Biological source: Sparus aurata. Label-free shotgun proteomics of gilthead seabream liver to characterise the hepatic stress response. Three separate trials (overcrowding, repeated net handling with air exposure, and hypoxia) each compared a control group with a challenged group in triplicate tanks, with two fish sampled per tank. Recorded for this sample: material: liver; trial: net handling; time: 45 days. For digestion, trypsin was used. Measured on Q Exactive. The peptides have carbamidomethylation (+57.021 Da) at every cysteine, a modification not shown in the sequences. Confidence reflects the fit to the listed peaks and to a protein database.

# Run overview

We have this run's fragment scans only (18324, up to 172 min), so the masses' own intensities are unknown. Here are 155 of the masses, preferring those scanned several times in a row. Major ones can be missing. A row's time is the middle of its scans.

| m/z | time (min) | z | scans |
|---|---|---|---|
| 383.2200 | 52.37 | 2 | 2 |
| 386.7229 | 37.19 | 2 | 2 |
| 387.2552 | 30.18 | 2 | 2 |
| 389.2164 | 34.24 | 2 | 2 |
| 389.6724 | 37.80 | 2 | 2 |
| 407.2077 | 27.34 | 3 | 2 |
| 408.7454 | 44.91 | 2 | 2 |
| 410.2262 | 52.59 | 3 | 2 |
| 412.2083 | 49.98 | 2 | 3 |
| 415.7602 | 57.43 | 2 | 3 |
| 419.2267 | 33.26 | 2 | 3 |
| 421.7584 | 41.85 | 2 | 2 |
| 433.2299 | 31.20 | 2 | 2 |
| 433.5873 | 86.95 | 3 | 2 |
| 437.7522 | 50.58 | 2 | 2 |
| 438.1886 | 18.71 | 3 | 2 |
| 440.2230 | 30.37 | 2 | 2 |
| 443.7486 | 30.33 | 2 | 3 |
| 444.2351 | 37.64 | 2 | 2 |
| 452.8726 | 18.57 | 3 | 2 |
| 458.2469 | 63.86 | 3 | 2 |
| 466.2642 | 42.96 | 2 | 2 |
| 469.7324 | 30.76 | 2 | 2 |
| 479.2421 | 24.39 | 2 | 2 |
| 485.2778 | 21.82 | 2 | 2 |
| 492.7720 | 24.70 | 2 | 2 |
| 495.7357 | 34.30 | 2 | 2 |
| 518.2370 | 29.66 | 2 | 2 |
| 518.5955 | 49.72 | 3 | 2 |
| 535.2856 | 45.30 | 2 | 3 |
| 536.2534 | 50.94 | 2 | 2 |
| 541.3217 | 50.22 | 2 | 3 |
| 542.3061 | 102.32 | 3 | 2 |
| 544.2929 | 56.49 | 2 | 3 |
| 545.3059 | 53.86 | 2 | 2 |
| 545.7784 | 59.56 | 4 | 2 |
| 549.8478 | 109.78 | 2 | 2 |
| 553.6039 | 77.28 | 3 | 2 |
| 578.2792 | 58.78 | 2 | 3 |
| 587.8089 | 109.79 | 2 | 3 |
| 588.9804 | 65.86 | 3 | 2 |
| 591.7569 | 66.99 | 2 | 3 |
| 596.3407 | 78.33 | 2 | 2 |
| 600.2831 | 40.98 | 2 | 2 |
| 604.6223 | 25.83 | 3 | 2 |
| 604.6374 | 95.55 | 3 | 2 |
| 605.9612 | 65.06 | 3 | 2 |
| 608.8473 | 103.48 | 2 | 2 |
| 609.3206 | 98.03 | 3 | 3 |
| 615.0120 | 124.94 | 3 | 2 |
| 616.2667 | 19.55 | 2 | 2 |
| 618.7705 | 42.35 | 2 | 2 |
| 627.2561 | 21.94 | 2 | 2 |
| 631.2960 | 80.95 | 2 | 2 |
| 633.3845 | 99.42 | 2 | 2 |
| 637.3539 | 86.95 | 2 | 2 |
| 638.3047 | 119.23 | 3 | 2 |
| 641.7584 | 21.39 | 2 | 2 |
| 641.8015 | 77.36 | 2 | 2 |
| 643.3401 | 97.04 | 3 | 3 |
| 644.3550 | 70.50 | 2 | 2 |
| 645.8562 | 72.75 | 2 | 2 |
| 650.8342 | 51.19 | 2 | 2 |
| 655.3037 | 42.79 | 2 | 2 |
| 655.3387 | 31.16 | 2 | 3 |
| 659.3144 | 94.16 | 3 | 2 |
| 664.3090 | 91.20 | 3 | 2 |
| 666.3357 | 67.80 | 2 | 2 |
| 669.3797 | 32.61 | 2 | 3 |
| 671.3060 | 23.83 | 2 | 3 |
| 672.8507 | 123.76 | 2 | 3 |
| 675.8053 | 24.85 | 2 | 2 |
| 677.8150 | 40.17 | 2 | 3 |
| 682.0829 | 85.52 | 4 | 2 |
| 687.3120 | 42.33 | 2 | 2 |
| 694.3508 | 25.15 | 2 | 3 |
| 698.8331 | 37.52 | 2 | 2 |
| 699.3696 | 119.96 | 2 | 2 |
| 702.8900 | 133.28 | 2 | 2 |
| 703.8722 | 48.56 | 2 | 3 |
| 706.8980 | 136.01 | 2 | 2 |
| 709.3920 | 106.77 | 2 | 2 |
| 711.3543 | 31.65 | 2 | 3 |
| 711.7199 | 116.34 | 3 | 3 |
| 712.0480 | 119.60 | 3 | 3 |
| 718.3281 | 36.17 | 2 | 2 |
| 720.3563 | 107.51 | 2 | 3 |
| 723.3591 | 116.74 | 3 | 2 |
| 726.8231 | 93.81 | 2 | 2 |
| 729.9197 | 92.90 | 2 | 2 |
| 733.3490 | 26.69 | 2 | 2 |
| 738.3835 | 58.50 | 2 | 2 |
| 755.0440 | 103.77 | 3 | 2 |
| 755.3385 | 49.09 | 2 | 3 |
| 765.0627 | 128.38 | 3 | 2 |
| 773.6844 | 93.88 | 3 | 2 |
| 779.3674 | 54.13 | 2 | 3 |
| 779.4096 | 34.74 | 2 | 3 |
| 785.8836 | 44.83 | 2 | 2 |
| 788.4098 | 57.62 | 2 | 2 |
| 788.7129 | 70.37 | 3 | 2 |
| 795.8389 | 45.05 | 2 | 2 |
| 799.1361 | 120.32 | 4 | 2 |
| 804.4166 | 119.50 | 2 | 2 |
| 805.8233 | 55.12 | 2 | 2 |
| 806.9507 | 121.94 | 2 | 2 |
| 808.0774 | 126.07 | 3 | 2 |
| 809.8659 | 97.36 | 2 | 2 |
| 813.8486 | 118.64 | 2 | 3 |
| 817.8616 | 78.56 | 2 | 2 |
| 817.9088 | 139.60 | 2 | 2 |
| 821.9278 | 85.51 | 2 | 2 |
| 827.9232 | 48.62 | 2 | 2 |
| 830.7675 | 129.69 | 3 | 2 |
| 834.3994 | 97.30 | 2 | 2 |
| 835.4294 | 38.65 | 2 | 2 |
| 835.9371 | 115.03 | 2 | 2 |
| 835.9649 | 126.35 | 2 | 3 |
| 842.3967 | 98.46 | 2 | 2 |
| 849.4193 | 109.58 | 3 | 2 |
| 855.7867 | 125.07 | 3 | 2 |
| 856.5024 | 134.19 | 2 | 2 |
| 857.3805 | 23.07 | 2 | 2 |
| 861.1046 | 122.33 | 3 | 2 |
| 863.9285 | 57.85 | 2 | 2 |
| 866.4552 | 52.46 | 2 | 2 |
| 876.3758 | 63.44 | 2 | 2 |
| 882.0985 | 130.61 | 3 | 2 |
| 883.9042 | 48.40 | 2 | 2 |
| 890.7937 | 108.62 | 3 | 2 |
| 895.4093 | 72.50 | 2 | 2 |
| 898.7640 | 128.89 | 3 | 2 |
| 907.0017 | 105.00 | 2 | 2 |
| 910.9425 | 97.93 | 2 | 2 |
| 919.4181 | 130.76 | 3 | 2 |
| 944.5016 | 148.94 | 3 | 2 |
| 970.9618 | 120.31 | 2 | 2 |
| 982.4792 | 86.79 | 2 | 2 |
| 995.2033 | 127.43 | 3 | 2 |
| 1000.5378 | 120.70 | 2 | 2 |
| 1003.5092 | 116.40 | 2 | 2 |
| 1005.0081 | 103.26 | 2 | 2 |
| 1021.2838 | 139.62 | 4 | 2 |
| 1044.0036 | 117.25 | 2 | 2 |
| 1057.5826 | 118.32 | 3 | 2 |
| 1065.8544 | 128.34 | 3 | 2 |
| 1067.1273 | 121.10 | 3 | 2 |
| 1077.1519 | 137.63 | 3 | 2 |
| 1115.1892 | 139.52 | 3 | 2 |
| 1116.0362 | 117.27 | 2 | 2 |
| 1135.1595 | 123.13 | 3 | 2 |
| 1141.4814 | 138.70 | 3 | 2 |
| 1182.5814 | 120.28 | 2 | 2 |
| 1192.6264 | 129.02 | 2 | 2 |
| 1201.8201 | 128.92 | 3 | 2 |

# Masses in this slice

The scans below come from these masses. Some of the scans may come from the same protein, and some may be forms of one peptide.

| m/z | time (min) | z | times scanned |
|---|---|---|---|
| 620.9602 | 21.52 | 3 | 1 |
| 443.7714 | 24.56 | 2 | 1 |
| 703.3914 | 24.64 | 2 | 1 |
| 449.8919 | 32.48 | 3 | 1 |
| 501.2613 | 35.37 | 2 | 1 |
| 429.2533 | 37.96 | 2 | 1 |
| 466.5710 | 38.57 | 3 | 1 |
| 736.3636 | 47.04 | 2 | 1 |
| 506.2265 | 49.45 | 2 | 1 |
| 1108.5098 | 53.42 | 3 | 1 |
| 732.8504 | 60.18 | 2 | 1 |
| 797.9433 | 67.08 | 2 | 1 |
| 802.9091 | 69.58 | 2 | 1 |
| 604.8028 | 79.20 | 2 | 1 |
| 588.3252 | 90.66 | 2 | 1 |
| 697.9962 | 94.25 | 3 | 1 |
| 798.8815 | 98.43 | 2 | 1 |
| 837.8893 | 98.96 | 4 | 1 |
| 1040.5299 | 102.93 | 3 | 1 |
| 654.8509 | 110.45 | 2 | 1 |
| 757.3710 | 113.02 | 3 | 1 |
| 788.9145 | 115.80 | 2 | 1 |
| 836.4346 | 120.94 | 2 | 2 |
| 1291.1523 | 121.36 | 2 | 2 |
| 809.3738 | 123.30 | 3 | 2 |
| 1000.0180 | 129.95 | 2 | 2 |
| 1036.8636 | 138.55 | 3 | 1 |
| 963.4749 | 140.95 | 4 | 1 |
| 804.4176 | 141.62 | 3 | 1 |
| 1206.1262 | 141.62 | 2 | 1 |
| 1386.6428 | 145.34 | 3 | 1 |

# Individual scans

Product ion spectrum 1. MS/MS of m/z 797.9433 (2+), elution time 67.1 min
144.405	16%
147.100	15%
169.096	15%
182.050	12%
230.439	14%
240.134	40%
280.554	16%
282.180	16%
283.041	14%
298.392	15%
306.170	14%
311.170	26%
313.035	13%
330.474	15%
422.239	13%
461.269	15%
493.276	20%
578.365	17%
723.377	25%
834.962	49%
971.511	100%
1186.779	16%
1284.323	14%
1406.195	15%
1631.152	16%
Best hit: LPAAASLPAQDVQVSK, probability 0.60; or none of these, probability 0.40
Explained peaks: [(240.134, "internal PAA"), (282.180, "b3"), (311.170, "internal PAAA"), (461.269, "y4"), (493.276, "b6-H2O"), (971.511, "y9")]

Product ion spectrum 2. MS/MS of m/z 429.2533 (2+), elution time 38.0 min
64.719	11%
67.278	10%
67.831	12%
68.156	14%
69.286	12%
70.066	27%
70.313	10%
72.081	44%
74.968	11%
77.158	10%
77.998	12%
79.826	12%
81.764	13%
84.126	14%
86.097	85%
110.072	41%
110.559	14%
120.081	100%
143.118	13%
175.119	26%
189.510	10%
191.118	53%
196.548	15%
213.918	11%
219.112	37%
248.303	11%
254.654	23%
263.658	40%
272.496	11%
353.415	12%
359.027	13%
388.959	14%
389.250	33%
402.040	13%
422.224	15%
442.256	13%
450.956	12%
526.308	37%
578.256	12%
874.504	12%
Best hit: FALHTLR, probability 0.90
Explained peaks: [(86.097, "immonium L/I"), (110.072, "immonium H"), (120.081, "immonium F"), (175.119, "y1"), (191.118, "a2"), (219.112, "b2"), (254.654, "y4-H2O++"), (263.658, "y4++"), (389.250, "y3"), (526.308, "y4")]

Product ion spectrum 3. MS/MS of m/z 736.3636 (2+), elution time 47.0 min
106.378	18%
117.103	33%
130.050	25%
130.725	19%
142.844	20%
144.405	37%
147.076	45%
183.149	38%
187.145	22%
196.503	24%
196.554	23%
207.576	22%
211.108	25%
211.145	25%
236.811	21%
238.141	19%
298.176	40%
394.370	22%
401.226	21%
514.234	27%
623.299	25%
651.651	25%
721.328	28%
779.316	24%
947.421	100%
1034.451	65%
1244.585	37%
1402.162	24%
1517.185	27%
Best hit: VQPLSPESEACVR, probability 0.90
Explained peaks: [(211.108, "b2-NH3"), (298.176, "internal PLS"), (721.328, "y6"), (947.421, "y8"), (1034.451, "y9"), (1244.585, "y11")]

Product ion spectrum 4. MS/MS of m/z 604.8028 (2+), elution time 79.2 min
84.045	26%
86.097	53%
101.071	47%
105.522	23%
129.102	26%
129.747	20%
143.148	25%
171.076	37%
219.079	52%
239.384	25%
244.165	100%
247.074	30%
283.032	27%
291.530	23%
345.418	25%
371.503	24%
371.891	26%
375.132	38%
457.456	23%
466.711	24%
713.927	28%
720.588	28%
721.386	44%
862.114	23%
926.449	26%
Best hit: DMQLGGYTVPK, probability 0.90
Explained peaks: [(84.045, "immonium Q-NH3"), (86.097, "immonium L/I"), (101.071, "immonium Q"), (129.102, "y1-H2O"), (219.079, "a2"), (244.165, "y2"), (247.074, "b2"), (375.132, "b3"), (721.386, "y7")]

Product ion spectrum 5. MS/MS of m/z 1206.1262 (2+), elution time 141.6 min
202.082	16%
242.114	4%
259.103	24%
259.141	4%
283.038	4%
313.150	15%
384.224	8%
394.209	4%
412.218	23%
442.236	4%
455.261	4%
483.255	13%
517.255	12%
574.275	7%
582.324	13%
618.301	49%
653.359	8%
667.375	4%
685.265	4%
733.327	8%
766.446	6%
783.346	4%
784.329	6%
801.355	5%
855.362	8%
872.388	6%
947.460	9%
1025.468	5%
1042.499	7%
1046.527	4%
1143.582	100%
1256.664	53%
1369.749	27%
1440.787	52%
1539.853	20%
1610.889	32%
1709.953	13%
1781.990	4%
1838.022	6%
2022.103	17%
Best hit: NSGMPSGAVAVAILPVTLDTPMNR, probability 0.99
Explained peaks: [(202.082, "b2"), (242.114, "internal PSG"), (259.103, "b3"), (313.150, "internal PSGA"), (412.218, "internal PSGAV"), (483.255, "internal PSGAVA"), (517.255, "y4"), (618.301, "y5"), (685.265, "b8-NH3"), (733.327, "y6"), (783.346, "b9-H2O"), (784.329, "b9-NH3"), (801.355, "b9"), (855.362, "b10-NH3"), (872.388, "b10"), (947.460, "y8"), (1025.468, "b12-NH3"), (1042.499, "b12"), (1046.527, "y9"), (1143.582, "y10"), (1256.664, "y11"), (1369.749, "y12"), (1440.787, "y13"), (1539.853, "y14"), (1610.889, "y15"), (1709.953, "y16"), (1838.022, "y18"), (2022.103, "y20")]

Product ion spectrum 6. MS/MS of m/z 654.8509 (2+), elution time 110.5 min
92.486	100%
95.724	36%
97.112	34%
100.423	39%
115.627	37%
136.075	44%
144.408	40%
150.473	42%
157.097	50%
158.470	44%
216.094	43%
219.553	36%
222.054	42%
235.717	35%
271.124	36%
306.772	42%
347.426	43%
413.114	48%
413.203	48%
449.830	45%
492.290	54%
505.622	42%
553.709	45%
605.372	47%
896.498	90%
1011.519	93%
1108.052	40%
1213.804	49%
Best hit: PSLDYQLGFIR, probability 0.85; or none of these, probability 0.15
Explained peaks: [(136.075, "immonium Y"), (157.097, "a2"), (413.203, "b4"), (492.290, "y4"), (605.372, "y5"), (896.498, "y7"), (1011.519, "y8")]

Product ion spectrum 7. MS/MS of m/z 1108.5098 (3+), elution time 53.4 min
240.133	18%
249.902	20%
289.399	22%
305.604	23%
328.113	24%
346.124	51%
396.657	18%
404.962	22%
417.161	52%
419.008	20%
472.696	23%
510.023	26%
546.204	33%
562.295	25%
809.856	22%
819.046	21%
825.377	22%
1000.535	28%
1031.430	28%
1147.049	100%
Best hit: (ac)-SSEAETQQQPPQPAADEESPSSPAAAASAADKK, probability 0.60; or none of these, probability 0.40
Explained peaks: [(240.133, "internal PAA"), (328.113, "b3-H2O"), (346.124, "b3"), (417.161, "b4"), (546.204, "b5"), (562.295, "internal PPQPAA"), (1000.535, "y11"), (1031.430, "b9"), (1147.049, "y24++")]

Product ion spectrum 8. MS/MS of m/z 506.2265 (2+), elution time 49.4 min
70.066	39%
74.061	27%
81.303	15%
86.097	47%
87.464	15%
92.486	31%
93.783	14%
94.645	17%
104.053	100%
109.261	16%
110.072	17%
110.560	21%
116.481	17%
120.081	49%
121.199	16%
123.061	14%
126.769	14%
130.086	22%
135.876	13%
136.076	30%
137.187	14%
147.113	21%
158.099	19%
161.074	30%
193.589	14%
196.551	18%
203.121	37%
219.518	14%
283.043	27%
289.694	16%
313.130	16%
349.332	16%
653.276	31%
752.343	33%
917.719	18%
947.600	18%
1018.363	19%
Best hit: AGMVDDFEK, probability 0.90
Explained peaks: [(104.053, "immonium M"), (120.081, "immonium F"), (130.086, "y1-NH3"), (147.113, "y1"), (653.276, "y5"), (752.343, "y6")]

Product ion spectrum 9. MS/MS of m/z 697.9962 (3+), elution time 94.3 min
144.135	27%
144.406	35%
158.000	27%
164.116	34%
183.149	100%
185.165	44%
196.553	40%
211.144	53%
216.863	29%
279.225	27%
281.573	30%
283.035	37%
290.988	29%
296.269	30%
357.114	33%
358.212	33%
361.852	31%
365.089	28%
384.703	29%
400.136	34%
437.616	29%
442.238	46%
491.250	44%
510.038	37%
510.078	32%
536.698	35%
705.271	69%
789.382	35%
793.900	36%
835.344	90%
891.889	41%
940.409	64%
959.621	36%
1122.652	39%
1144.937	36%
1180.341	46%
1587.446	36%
Best hit: VIPLFLPQCEECDRCR, probability 0.90
Explained peaks: [(185.165, "a2"), (358.212, "internal PLF"), (491.250, "y3"), (705.271, "y10++"), (835.344, "y12++"), (891.889, "y13++"), (940.409, "y14++")]

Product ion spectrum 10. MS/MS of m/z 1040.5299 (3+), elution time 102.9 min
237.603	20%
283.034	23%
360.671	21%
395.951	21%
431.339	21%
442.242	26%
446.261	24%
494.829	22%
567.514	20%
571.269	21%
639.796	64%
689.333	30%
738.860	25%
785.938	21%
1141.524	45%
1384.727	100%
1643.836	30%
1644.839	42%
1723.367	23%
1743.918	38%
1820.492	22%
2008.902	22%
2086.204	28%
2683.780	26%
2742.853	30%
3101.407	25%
Best hit: GAVDECKPANVHVVTGTPEETANILAGLEK, probability 0.60; or none of these, probability 0.40
Explained peaks: [(446.261, "y4"), (571.269, "b11++"), (639.796, "b12++"), (689.333, "b13++"), (738.860, "b14++"), (1141.524, "b11"), (1384.727, "y13"), (1643.836, "y16"), (1644.839, "y16 M+1")]

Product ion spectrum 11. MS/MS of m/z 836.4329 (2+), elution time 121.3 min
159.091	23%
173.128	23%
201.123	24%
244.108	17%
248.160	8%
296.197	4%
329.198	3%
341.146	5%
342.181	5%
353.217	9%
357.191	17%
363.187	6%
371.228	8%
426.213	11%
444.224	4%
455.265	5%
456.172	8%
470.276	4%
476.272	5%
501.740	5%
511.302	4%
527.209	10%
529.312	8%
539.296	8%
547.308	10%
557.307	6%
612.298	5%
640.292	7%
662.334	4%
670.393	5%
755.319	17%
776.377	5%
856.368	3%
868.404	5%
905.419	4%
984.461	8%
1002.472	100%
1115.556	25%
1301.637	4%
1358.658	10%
Best hit: SIIGWLPENDAIDTK, probability 0.99
Explained peaks: [(159.091, "immonium W"), (173.128, "a2"), (201.123, "b2"), (244.108, "internal GW"), (248.160, "y2"), (296.197, "b3-H2O"), (341.146, "internal PEN"), (353.217, "b4-H2O"), (357.191, "internal IGW"), (363.187, "y3"), (371.228, "b4"), (456.172, "internal PEND"), (470.276, "internal IIGW"), (476.272, "y4"), (501.740, "y9++"), (527.209, "internal PENDA"), (529.312, "a5"), (539.296, "b5-H2O"), (547.308, "y5"), (557.307, "b5"), (640.292, "internal PENDAI"), (662.334, "y6"), (670.393, "b6"), (776.377, "y7"), (905.419, "y8"), (984.461, "y9-H2O"), (1002.472, "y9"), (1115.556, "y10"), (1301.637, "y11"), (1358.658, "y12")]

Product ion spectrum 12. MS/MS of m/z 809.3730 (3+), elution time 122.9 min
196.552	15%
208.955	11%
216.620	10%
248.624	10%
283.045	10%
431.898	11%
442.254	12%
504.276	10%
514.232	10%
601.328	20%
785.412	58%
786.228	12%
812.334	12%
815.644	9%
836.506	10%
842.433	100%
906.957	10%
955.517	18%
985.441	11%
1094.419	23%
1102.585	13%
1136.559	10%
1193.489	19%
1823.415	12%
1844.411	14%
Best hit: SDFAQACADAGVMFIGPSPETVR, probability 0.90
Explained peaks: [(504.276, "y4"), (601.328, "y5"), (785.412, "y7"), (842.433, "y8"), (955.517, "y9"), (1094.419, "b11"), (1102.585, "y10"), (1193.489, "b12")]

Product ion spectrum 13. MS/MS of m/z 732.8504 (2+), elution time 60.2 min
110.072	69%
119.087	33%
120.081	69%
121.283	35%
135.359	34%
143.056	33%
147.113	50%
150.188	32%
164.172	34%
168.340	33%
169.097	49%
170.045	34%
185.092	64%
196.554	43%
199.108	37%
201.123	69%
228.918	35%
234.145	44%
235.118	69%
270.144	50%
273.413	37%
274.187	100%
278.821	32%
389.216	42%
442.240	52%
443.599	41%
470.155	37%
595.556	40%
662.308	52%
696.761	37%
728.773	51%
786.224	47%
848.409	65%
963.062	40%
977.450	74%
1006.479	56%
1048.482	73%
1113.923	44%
Best hit: TPAFAESVSEGDVR, probability 0.99
Explained peaks: [(120.081, "immonium F"), (199.108, "b2"), (270.144, "b3"), (274.187, "y2"), (389.216, "y3"), (662.308, "y6"), (848.409, "y8"), (977.450, "y9"), (1048.482, "y10")]

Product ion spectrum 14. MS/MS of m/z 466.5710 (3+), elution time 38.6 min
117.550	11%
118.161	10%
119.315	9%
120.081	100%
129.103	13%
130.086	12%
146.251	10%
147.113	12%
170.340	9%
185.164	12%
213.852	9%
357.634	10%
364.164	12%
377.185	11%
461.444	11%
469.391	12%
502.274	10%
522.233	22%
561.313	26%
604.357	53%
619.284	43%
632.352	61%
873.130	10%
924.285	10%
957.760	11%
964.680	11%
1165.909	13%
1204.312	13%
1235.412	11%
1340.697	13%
Best hit: RYVAAAFPSACGK, probability 0.99
Explained peaks: [(120.081, "immonium F"), (129.103, "y1-H2O"), (130.086, "y1-NH3"), (147.113, "y1"), (364.164, "y3"), (522.233, "y5"), (561.313, "b5"), (604.357, "a6"), (619.284, "y6"), (632.352, "b6")]

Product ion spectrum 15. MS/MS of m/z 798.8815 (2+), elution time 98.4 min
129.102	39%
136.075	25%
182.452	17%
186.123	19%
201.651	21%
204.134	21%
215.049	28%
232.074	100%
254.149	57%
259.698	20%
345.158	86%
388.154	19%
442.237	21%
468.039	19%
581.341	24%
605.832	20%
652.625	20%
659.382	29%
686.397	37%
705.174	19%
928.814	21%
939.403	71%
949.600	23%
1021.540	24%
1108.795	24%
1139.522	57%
Best hit: ACLISLGYDVENDK, probability 0.90
Explained peaks: [(129.102, "y1-H2O"), (136.075, "immonium Y"), (232.074, "b2"), (345.158, "b3"), (939.403, "y8"), (1139.522, "y10")]

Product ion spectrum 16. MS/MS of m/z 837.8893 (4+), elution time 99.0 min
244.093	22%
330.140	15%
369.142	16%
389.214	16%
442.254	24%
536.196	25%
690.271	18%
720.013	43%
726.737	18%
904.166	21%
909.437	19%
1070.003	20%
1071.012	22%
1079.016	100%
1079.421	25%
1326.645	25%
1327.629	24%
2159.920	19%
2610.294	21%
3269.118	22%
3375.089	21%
Best hit: SGNADVYENEIPGGQYTNLHFQAHSMGLGNK, probability 0.60; or none of these, probability 0.40
Explained peaks: [(244.093, "internal EN"), (330.140, "b4"), (536.196, "internal YENE"), (690.271, "b7-NH3"), (909.437, "y16++"), (1070.003, "y20-H2O++"), (1079.016, "y20++"), (1079.421, "b10"), (1326.645, "y12")]

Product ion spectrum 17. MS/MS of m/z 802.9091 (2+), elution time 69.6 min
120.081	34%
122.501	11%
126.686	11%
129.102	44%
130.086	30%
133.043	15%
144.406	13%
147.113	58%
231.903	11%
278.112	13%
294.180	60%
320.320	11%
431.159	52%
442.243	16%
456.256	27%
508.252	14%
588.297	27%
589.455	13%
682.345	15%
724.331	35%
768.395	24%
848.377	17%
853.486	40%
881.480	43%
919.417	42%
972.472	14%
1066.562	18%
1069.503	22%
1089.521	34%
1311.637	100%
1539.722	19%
Best hit: IEGRPGASLPSMDFK, probability 0.90
Explained peaks: [(120.081, "immonium F"), (129.102, "y1-H2O"), (130.086, "y1-NH3"), (147.113, "y1"), (294.180, "y2"), (431.159, "internal PSMD"), (456.256, "b4"), (724.331, "y6"), (768.395, "b8"), (853.486, "a9"), (881.480, "b9"), (1311.637, "b13")]

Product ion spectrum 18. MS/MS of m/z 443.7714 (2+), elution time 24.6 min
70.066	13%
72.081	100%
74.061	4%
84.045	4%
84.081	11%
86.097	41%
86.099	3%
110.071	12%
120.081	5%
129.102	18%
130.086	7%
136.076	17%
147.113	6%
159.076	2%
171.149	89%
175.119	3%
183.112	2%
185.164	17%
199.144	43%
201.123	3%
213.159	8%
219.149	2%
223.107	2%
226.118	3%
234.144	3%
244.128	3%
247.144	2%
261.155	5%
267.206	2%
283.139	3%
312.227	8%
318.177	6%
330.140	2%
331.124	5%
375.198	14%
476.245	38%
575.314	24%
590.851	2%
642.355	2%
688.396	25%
Best hit: VVIVTGGNK, probability 0.99
Explained peaks: [(72.081, "immonium V"), (74.061, "immonium T"), (84.081, "immonium K-NH3"), (86.097, "immonium L/I"), (129.102, "y1-H2O"), (130.086, "y1-NH3"), (147.113, "y1"), (159.076, "internal TG"), (171.149, "a2"), (183.112, "internal VT-H2O"), (185.164, "internal VI-CO"), (199.144, "b2"), (201.123, "internal VT"), (213.159, "internal VI"), (244.128, "y2-NH3"), (261.155, "y2"), (312.227, "b3"), (318.177, "y3"), (330.140, "internal TGGN"), (375.198, "y4"), (476.245, "y5"), (575.314, "y6"), (688.396, "y7")]

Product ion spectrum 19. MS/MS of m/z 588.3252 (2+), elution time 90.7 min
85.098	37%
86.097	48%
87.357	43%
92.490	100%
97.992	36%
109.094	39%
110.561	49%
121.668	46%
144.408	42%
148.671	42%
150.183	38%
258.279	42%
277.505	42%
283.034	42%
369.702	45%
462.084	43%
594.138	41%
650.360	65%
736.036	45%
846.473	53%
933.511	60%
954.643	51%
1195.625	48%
Best hit: EISPVSFQLR, probability 0.90
Explained peaks: [(86.097, "immonium L/I"), (650.360, "y5"), (846.473, "y7"), (933.511, "y8")]

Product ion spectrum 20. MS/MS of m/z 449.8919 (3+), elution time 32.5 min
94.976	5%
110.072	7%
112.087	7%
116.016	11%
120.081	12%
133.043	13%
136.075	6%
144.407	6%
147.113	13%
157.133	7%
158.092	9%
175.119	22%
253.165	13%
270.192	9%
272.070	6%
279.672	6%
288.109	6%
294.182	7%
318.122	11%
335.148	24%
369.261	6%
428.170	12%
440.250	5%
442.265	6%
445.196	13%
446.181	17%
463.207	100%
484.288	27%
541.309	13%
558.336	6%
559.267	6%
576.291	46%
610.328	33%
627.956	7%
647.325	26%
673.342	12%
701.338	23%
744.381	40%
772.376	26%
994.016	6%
Best hit: IRVN(deam)GCAIQCR, probability 0.99
Explained peaks: [(112.087, "immonium R-NH3"), (133.043, "immonium C(cam)"), (158.092, "y1-NH3"), (175.119, "y1"), (253.165, "b2-NH3"), (270.192, "b2"), (318.122, "y2-NH3"), (335.148, "y2"), (369.261, "b3"), (445.196, "y3-H2O"), (446.181, "y3-NH3"), (463.207, "y3"), (484.288, "b4"), (541.309, "b5"), (559.267, "y4-NH3"), (576.291, "y4"), (647.325, "y5"), (673.342, "a6"), (701.338, "b6"), (744.381, "a7"), (772.376, "b7")]

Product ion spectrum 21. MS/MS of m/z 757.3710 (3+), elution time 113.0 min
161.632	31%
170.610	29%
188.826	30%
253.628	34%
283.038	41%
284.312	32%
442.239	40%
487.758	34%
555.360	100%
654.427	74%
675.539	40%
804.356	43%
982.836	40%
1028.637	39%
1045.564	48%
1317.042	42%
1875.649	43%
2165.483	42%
Best hit: SQPYDKYDEVEFDVPIGIR, probability 0.60; or none of these, probability 0.40
Explained peaks: [(555.360, "y5"), (654.427, "y6"), (1045.564, "y9")]

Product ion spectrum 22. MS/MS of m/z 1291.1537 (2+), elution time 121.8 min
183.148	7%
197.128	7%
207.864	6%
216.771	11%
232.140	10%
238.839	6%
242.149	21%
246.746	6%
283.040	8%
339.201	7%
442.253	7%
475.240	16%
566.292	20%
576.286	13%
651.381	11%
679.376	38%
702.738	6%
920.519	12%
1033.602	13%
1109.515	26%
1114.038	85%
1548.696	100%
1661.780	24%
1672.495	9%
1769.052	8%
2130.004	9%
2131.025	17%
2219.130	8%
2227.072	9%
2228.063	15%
Best hit: LGALPPSGQVLPNNNPCYITGWGR, probability 0.90
Explained peaks: [(232.140, "y2"), (242.149, "b3"), (339.201, "internal GALP"), (475.240, "y4"), (566.292, "internal PPSGQV"), (576.286, "y5"), (920.519, "b10"), (1033.602, "b11"), (1109.515, "y9"), (1114.038, "y20++"), (1548.696, "y13"), (1661.780, "y14"), (2130.004, "y19"), (2131.025, "y19 M+1"), (2227.072, "y20"), (2228.063, "y20 M+1")]

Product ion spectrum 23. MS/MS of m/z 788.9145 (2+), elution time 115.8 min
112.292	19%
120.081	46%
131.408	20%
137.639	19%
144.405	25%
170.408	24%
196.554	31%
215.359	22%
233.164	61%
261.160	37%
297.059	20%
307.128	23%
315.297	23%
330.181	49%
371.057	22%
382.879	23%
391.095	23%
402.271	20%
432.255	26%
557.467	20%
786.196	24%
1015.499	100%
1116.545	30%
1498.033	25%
Best hit: FISITPEELDSVAR, probability 0.90
Explained peaks: [(120.081, "immonium F"), (233.164, "a2"), (261.160, "b2"), (330.181, "b3-H2O"), (432.255, "y4"), (1015.499, "y9"), (1116.545, "y10")]

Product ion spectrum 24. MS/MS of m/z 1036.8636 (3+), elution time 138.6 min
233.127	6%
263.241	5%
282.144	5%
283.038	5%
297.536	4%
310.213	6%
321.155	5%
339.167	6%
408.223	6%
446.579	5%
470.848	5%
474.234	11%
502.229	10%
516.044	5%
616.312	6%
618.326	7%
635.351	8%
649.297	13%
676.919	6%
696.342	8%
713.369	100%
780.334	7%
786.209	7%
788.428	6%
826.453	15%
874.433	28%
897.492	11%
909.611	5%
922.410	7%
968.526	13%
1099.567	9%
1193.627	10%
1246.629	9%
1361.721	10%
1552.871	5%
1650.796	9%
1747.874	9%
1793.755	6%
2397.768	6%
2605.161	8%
Best hit: AVPNPVINPYQPAPPSGYFMAAIPQAQNR, probability 0.45; or AVPNPVLNPYQPAPPSGYFMAAIPQAQNR, probability 0.45
Explained peaks (first sequence): [(282.144, "internal PPS"), (310.213, "internal PVI"), (339.167, "internal PPSG"), (408.223, "internal VPNP"), (502.229, "internal PPSGY"), (616.312, "y5"), (635.351, "internal PNPVIN"), (649.297, "internal PPSGYF"), (696.342, "y6-NH3"), (713.369, "y6"), (788.428, "b8-NH3"), (826.453, "y7"), (874.433, "y16++"), (897.492, "y8"), (968.526, "y9"), (1099.567, "y10"), (1193.627, "b11"), (1246.629, "y11"), (1361.721, "b13"), (1650.796, "y15"), (1747.874, "y16")]

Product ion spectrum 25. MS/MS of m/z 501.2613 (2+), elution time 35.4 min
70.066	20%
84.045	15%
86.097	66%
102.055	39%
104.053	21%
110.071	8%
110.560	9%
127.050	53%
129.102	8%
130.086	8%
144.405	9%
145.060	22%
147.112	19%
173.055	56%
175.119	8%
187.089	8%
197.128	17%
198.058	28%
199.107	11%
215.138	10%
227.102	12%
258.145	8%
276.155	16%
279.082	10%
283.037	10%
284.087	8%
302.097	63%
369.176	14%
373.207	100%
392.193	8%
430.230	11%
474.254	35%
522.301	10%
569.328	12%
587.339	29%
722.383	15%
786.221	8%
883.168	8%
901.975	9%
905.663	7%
Best hit: GDEILTPEK, probability 0.99
Explained peaks: [(70.066, "immonium P"), (84.045, "immonium E-H2O"), (86.097, "immonium L/I"), (102.055, "immonium E"), (129.102, "y1-H2O"), (130.086, "y1-NH3"), (145.060, "a2"), (147.112, "y1"), (173.055, "b2"), (197.128, "internal LT-H2O"), (199.107, "internal TP"), (215.138, "internal LT"), (227.102, "internal PE"), (258.145, "y2-H2O"), (276.155, "y2"), (284.087, "b3-H2O"), (302.097, "b3"), (373.207, "y3"), (474.254, "y4"), (569.328, "y5-H2O"), (587.339, "y5")]

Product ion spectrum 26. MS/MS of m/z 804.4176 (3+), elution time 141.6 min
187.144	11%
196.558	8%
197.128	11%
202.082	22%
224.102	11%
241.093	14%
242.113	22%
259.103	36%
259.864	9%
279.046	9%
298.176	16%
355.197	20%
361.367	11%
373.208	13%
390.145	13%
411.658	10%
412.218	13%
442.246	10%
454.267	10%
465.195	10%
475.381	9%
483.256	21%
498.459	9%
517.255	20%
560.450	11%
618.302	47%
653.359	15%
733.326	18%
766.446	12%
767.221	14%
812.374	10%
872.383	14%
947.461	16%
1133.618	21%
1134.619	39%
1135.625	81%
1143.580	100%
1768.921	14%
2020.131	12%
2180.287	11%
The same neutral mass as scan 5, at another charge and at about the same time. Recurring here: scan 5's b2, b3, y4, y5, y6, y8 and y10.
Best hit: NSGMPSGAVAVAILPVTLDTPMNR, probability 0.90
Explained peaks: [(202.082, "b2"), (224.102, "internal PSG-H2O"), (241.093, "b3-H2O"), (242.113, "internal PSG"), (259.103, "b3"), (298.176, "internal PVT"), (390.145, "b4"), (412.218, "internal PSGAV"), (483.256, "internal PSGAVA"), (517.255, "y4"), (618.302, "y5"), (733.326, "y6"), (947.461, "y8"), (1143.580, "y10")]

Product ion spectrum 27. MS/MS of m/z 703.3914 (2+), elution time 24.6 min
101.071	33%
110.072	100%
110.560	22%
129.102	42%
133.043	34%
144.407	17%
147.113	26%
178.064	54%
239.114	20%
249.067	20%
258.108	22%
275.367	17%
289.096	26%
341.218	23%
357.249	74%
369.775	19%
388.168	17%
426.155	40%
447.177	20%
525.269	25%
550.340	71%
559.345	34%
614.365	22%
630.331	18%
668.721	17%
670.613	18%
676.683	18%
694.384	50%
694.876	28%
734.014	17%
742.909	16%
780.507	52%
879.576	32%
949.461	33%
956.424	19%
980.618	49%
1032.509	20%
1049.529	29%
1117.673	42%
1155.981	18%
Best hit: CQHTVGRPLPLK, probability 0.99
Explained peaks: [(101.071, "immonium Q"), (110.072, "immonium H"), (129.102, "y1-H2O"), (133.043, "a1"), (147.113, "y1"), (239.114, "internal HT"), (289.096, "b2"), (357.249, "y3"), (426.155, "b3"), (525.269, "b9++"), (550.340, "y10-H2O++"), (559.345, "y10++"), (614.365, "y11-H2O++"), (630.331, "b11++"), (694.384, "p-H2O++"), (694.876, "p-NH3++"), (780.507, "y7"), (879.576, "y8"), (980.618, "y9"), (1032.509, "b9-NH3"), (1049.529, "b9"), (1117.673, "y10")]

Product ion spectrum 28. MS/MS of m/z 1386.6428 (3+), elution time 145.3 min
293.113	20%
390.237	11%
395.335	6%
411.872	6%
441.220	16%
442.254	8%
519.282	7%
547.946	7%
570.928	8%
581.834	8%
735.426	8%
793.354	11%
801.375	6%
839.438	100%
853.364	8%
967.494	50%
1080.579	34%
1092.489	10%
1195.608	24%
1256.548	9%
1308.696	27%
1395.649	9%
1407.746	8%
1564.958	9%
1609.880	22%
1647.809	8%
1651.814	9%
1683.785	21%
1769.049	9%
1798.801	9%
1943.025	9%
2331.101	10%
Best hit: LLYECNPMAYIMEQAGGM(ox)ATTGSMNVLDIQPTSIHER, probability 0.40; or LLYECNPMAYIMEQAGGMATTGSM(ox)NVLDIQPTSIHER, probability 0.35; or LLYECNPMAYIM(ox)EQAGGMATTGSMNVLDIQPTSIHER, probability 0.10
Explained peaks (first sequence): [(293.113, "internal YE"), (390.237, "b3"), (441.220, "y3"), (519.282, "b4"), (793.354, "b6"), (839.438, "y7"), (967.494, "y8"), (1080.579, "y9"), (1092.489, "b9"), (1195.608, "y10"), (1308.696, "y11"), (1395.649, "y26++"), (1407.746, "y12"), (2331.101, "y22")]

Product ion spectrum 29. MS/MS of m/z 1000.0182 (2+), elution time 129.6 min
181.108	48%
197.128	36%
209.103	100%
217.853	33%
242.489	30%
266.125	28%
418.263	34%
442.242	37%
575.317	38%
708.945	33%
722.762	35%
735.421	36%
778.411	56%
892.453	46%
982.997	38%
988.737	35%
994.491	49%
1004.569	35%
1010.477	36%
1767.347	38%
Best hit: AHGTGELTNLLNSICTAVK, probability 0.90
Explained peaks: [(181.108, "a2"), (209.103, "b2"), (266.125, "b3"), (418.263, "y4"), (778.411, "y7"), (892.453, "y8"), (994.491, "b10")]

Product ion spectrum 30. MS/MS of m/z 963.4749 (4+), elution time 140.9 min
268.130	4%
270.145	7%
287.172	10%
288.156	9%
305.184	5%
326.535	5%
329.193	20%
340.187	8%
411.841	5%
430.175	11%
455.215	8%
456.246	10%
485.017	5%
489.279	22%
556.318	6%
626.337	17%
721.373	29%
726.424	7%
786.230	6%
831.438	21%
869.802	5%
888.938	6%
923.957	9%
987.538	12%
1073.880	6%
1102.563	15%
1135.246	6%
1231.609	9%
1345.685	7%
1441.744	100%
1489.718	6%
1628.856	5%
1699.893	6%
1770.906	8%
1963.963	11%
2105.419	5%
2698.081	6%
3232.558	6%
Best hit: SLSCPSTGISEEELGHIGNIAASVPLEDFTIHGGLSR, probability 0.90
Explained peaks: [(270.145, "b3-H2O"), (288.156, "b3"), (340.187, "internal PLE"), (430.175, "b4-H2O"), (455.215, "internal PLED"), (456.246, "internal PSTGI"), (489.279, "y5"), (626.337, "y6"), (721.373, "y13++"), (987.538, "y9"), (1073.880, "y31+++"), (1102.563, "y10"), (1135.246, "y33+++"), (1231.609, "y11"), (1441.744, "y13")]

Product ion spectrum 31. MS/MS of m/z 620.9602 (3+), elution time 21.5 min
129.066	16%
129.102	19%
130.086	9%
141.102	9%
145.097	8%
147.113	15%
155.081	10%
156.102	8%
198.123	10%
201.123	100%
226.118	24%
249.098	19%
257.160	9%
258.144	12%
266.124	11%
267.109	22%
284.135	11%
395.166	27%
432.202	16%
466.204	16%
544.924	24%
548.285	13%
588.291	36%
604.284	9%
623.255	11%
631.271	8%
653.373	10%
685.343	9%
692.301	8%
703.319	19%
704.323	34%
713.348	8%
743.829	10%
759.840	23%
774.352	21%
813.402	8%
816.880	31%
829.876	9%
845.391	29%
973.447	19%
Best hit: DIPQAEEHQQHCLQK, probability 0.99
Explained peaks: [(129.102, "y1-H2O"), (130.086, "y1-NH3"), (147.113, "y1"), (201.123, "a2"), (257.160, "y2-H2O"), (258.144, "y2-NH3"), (395.166, "internal EHQ"), (544.924, "y13+++"), (548.285, "y4"), (604.284, "y9++"), (685.343, "y5"), (692.301, "internal PQAEEH"), (704.323, "y11++"), (759.840, "y12-NH3++"), (813.402, "y6"), (816.880, "y13++")]

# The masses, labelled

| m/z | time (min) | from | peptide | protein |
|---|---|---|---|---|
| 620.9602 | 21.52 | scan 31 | DIPQAEEHQQHCLQK | SNX5 |
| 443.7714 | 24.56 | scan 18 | VVIVTGGNK | carbonyl reductase (NADPH) (K7P680) |
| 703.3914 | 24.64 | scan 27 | CQHTVGRPLPLK | phosphoenolpyruvate carboxykinase (GTP) (A0A671VLK4) |
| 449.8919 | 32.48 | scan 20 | IRVN(deam)GCAIQCR | Pyruvate carboxylase (A0A671YZ76) |
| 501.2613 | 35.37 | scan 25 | GDEILTPEK | Ig-like domain-containing protein (A0A671USN8) |
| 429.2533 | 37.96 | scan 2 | FALHTLR | Cytochrome P450 2J6-like (A0A671W4Q3) |
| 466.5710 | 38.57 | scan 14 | RYVAAAFPSACGK | phosphoenolpyruvate carboxykinase (GTP) (A0A671VLK4) |
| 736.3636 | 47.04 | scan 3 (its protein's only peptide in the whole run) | VQPLSPESEACVR | enpp1 (rests on one peptide) |
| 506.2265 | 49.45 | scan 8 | AGMVDDFEK | ATP synthase subunit d, mitochondrial (A0A671TY78) |
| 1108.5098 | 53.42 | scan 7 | (ac)-SSEAETQQQPPQPAADEESPSSPAAAASAADKK (uncertain) | YBX1, if the peptide is right |
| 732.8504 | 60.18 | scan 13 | TPAFAESVSEGDVR | a variant or close relative of DLST |
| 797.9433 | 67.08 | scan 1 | LPAAASLPAQDVQVSK (uncertain) | Ubiquinol-cytochrome c reductase core protein 2a (A0A671XZB4), if the peptide is right |
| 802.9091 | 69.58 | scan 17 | IEGRPGASLPSMDFK | Pyruvate carboxylase (A0A671YZ76) |
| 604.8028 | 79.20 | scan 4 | DMQLGGYTVPK | Cytochrome P450, family 2, subfamily P, polypeptide 6 (A0A671V956) |
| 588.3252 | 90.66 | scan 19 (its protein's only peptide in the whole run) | EISPVSFQLR | RWDD4 (rests on one peptide) |
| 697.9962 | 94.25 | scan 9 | VIPLFLPQCEECDRCR | Alcohol dehydrogenase 5-like (A0A671YHK2) |
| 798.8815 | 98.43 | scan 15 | ACLISLGYDVENDK | ACTN4 |
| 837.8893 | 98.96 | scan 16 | SGNADVYENEIPGGQYTNLHFQAHSMGLGNK (uncertain) | Pyruvate carboxylase (A0A671YZ76), if the peptide is right |
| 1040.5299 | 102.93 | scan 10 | GAVDECKPANVHVVTGTPEETANILAGLEK (uncertain) | phosphoenolpyruvate carboxykinase (GTP) (A0A671VLK4), if the peptide is right |
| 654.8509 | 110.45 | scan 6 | PSLDYQLGFIR | Cytochrome P450 2J6-like (A0A671W4Q3) |
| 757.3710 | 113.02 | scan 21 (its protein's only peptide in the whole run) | SQPYDKYDEVEFDVPIGIR (uncertain) | NDUFS2, if the peptide is right (rests on one peptide) |
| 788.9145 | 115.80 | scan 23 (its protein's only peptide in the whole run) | FISITPEELDSVAR | DDRGK1 (rests on one peptide) |
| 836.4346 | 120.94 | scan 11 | SIIGWLPENDAIDTK | phosphoenolpyruvate carboxykinase (GTP) (A0A671VLK4) |
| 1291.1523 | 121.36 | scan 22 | LGALPPSGQVLPNNNPCYITGWGR | CELA1 |
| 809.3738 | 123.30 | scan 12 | SDFAQACADAGVMFIGPSPETVR | Pyruvate carboxylase (A0A671YZ76) |
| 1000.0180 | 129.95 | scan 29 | AHGTGELTNLLNSICTAVK | fbp1b |
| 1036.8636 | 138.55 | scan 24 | AVPNPVINPYQPAPPSGYFMAAIPQAQNR (I or L uncertain) | pabpc1a |
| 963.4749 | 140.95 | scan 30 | SLSCPSTGISEEELGHIGNIAASVPLEDFTIHGGLSR | ogdh |
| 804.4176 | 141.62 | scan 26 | NSGMPSGAVAVAILPVTLDTPMNR | QDPR |
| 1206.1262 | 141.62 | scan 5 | NSGMPSGAVAVAILPVTLDTPMNR | QDPR |
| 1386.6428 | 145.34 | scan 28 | LLYECNPMAYIMEQAGGM(ox)ATTGSMNVLDIQPTSIHER (site uncertain) | fbp1b |

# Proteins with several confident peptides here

- Scans 2 and 6: 2 peptides of Cytochrome P450 2J6-like (LOC115591998, A0A671W4Q3). These scans cover residues 139-145 and 478-488 of its 500 residues.
- Scans 11, 14 and 27: 3 peptides of phosphoenolpyruvate carboxykinase (GTP) (LOC115570473, A0A671VLK4). These scans cover residues 205-216, 291-303 and 558-572 of its 627 residues. Scan 10 may belong here too.
- Scans 12, 17 and 20: 3 peptides of Pyruvate carboxylase (PC, A0A671YZ76). These scans cover residues 132-154, 374-384 and 981-995 of its 1186 residues. Scan 16 may belong here too.
- Scans 28 and 29: 2 peptides of Fructose-1,6-bisphosphatase 1 (fbp1b, A0A671VE97). These scans cover residues 25-43 and 278-314 of its 337 residues.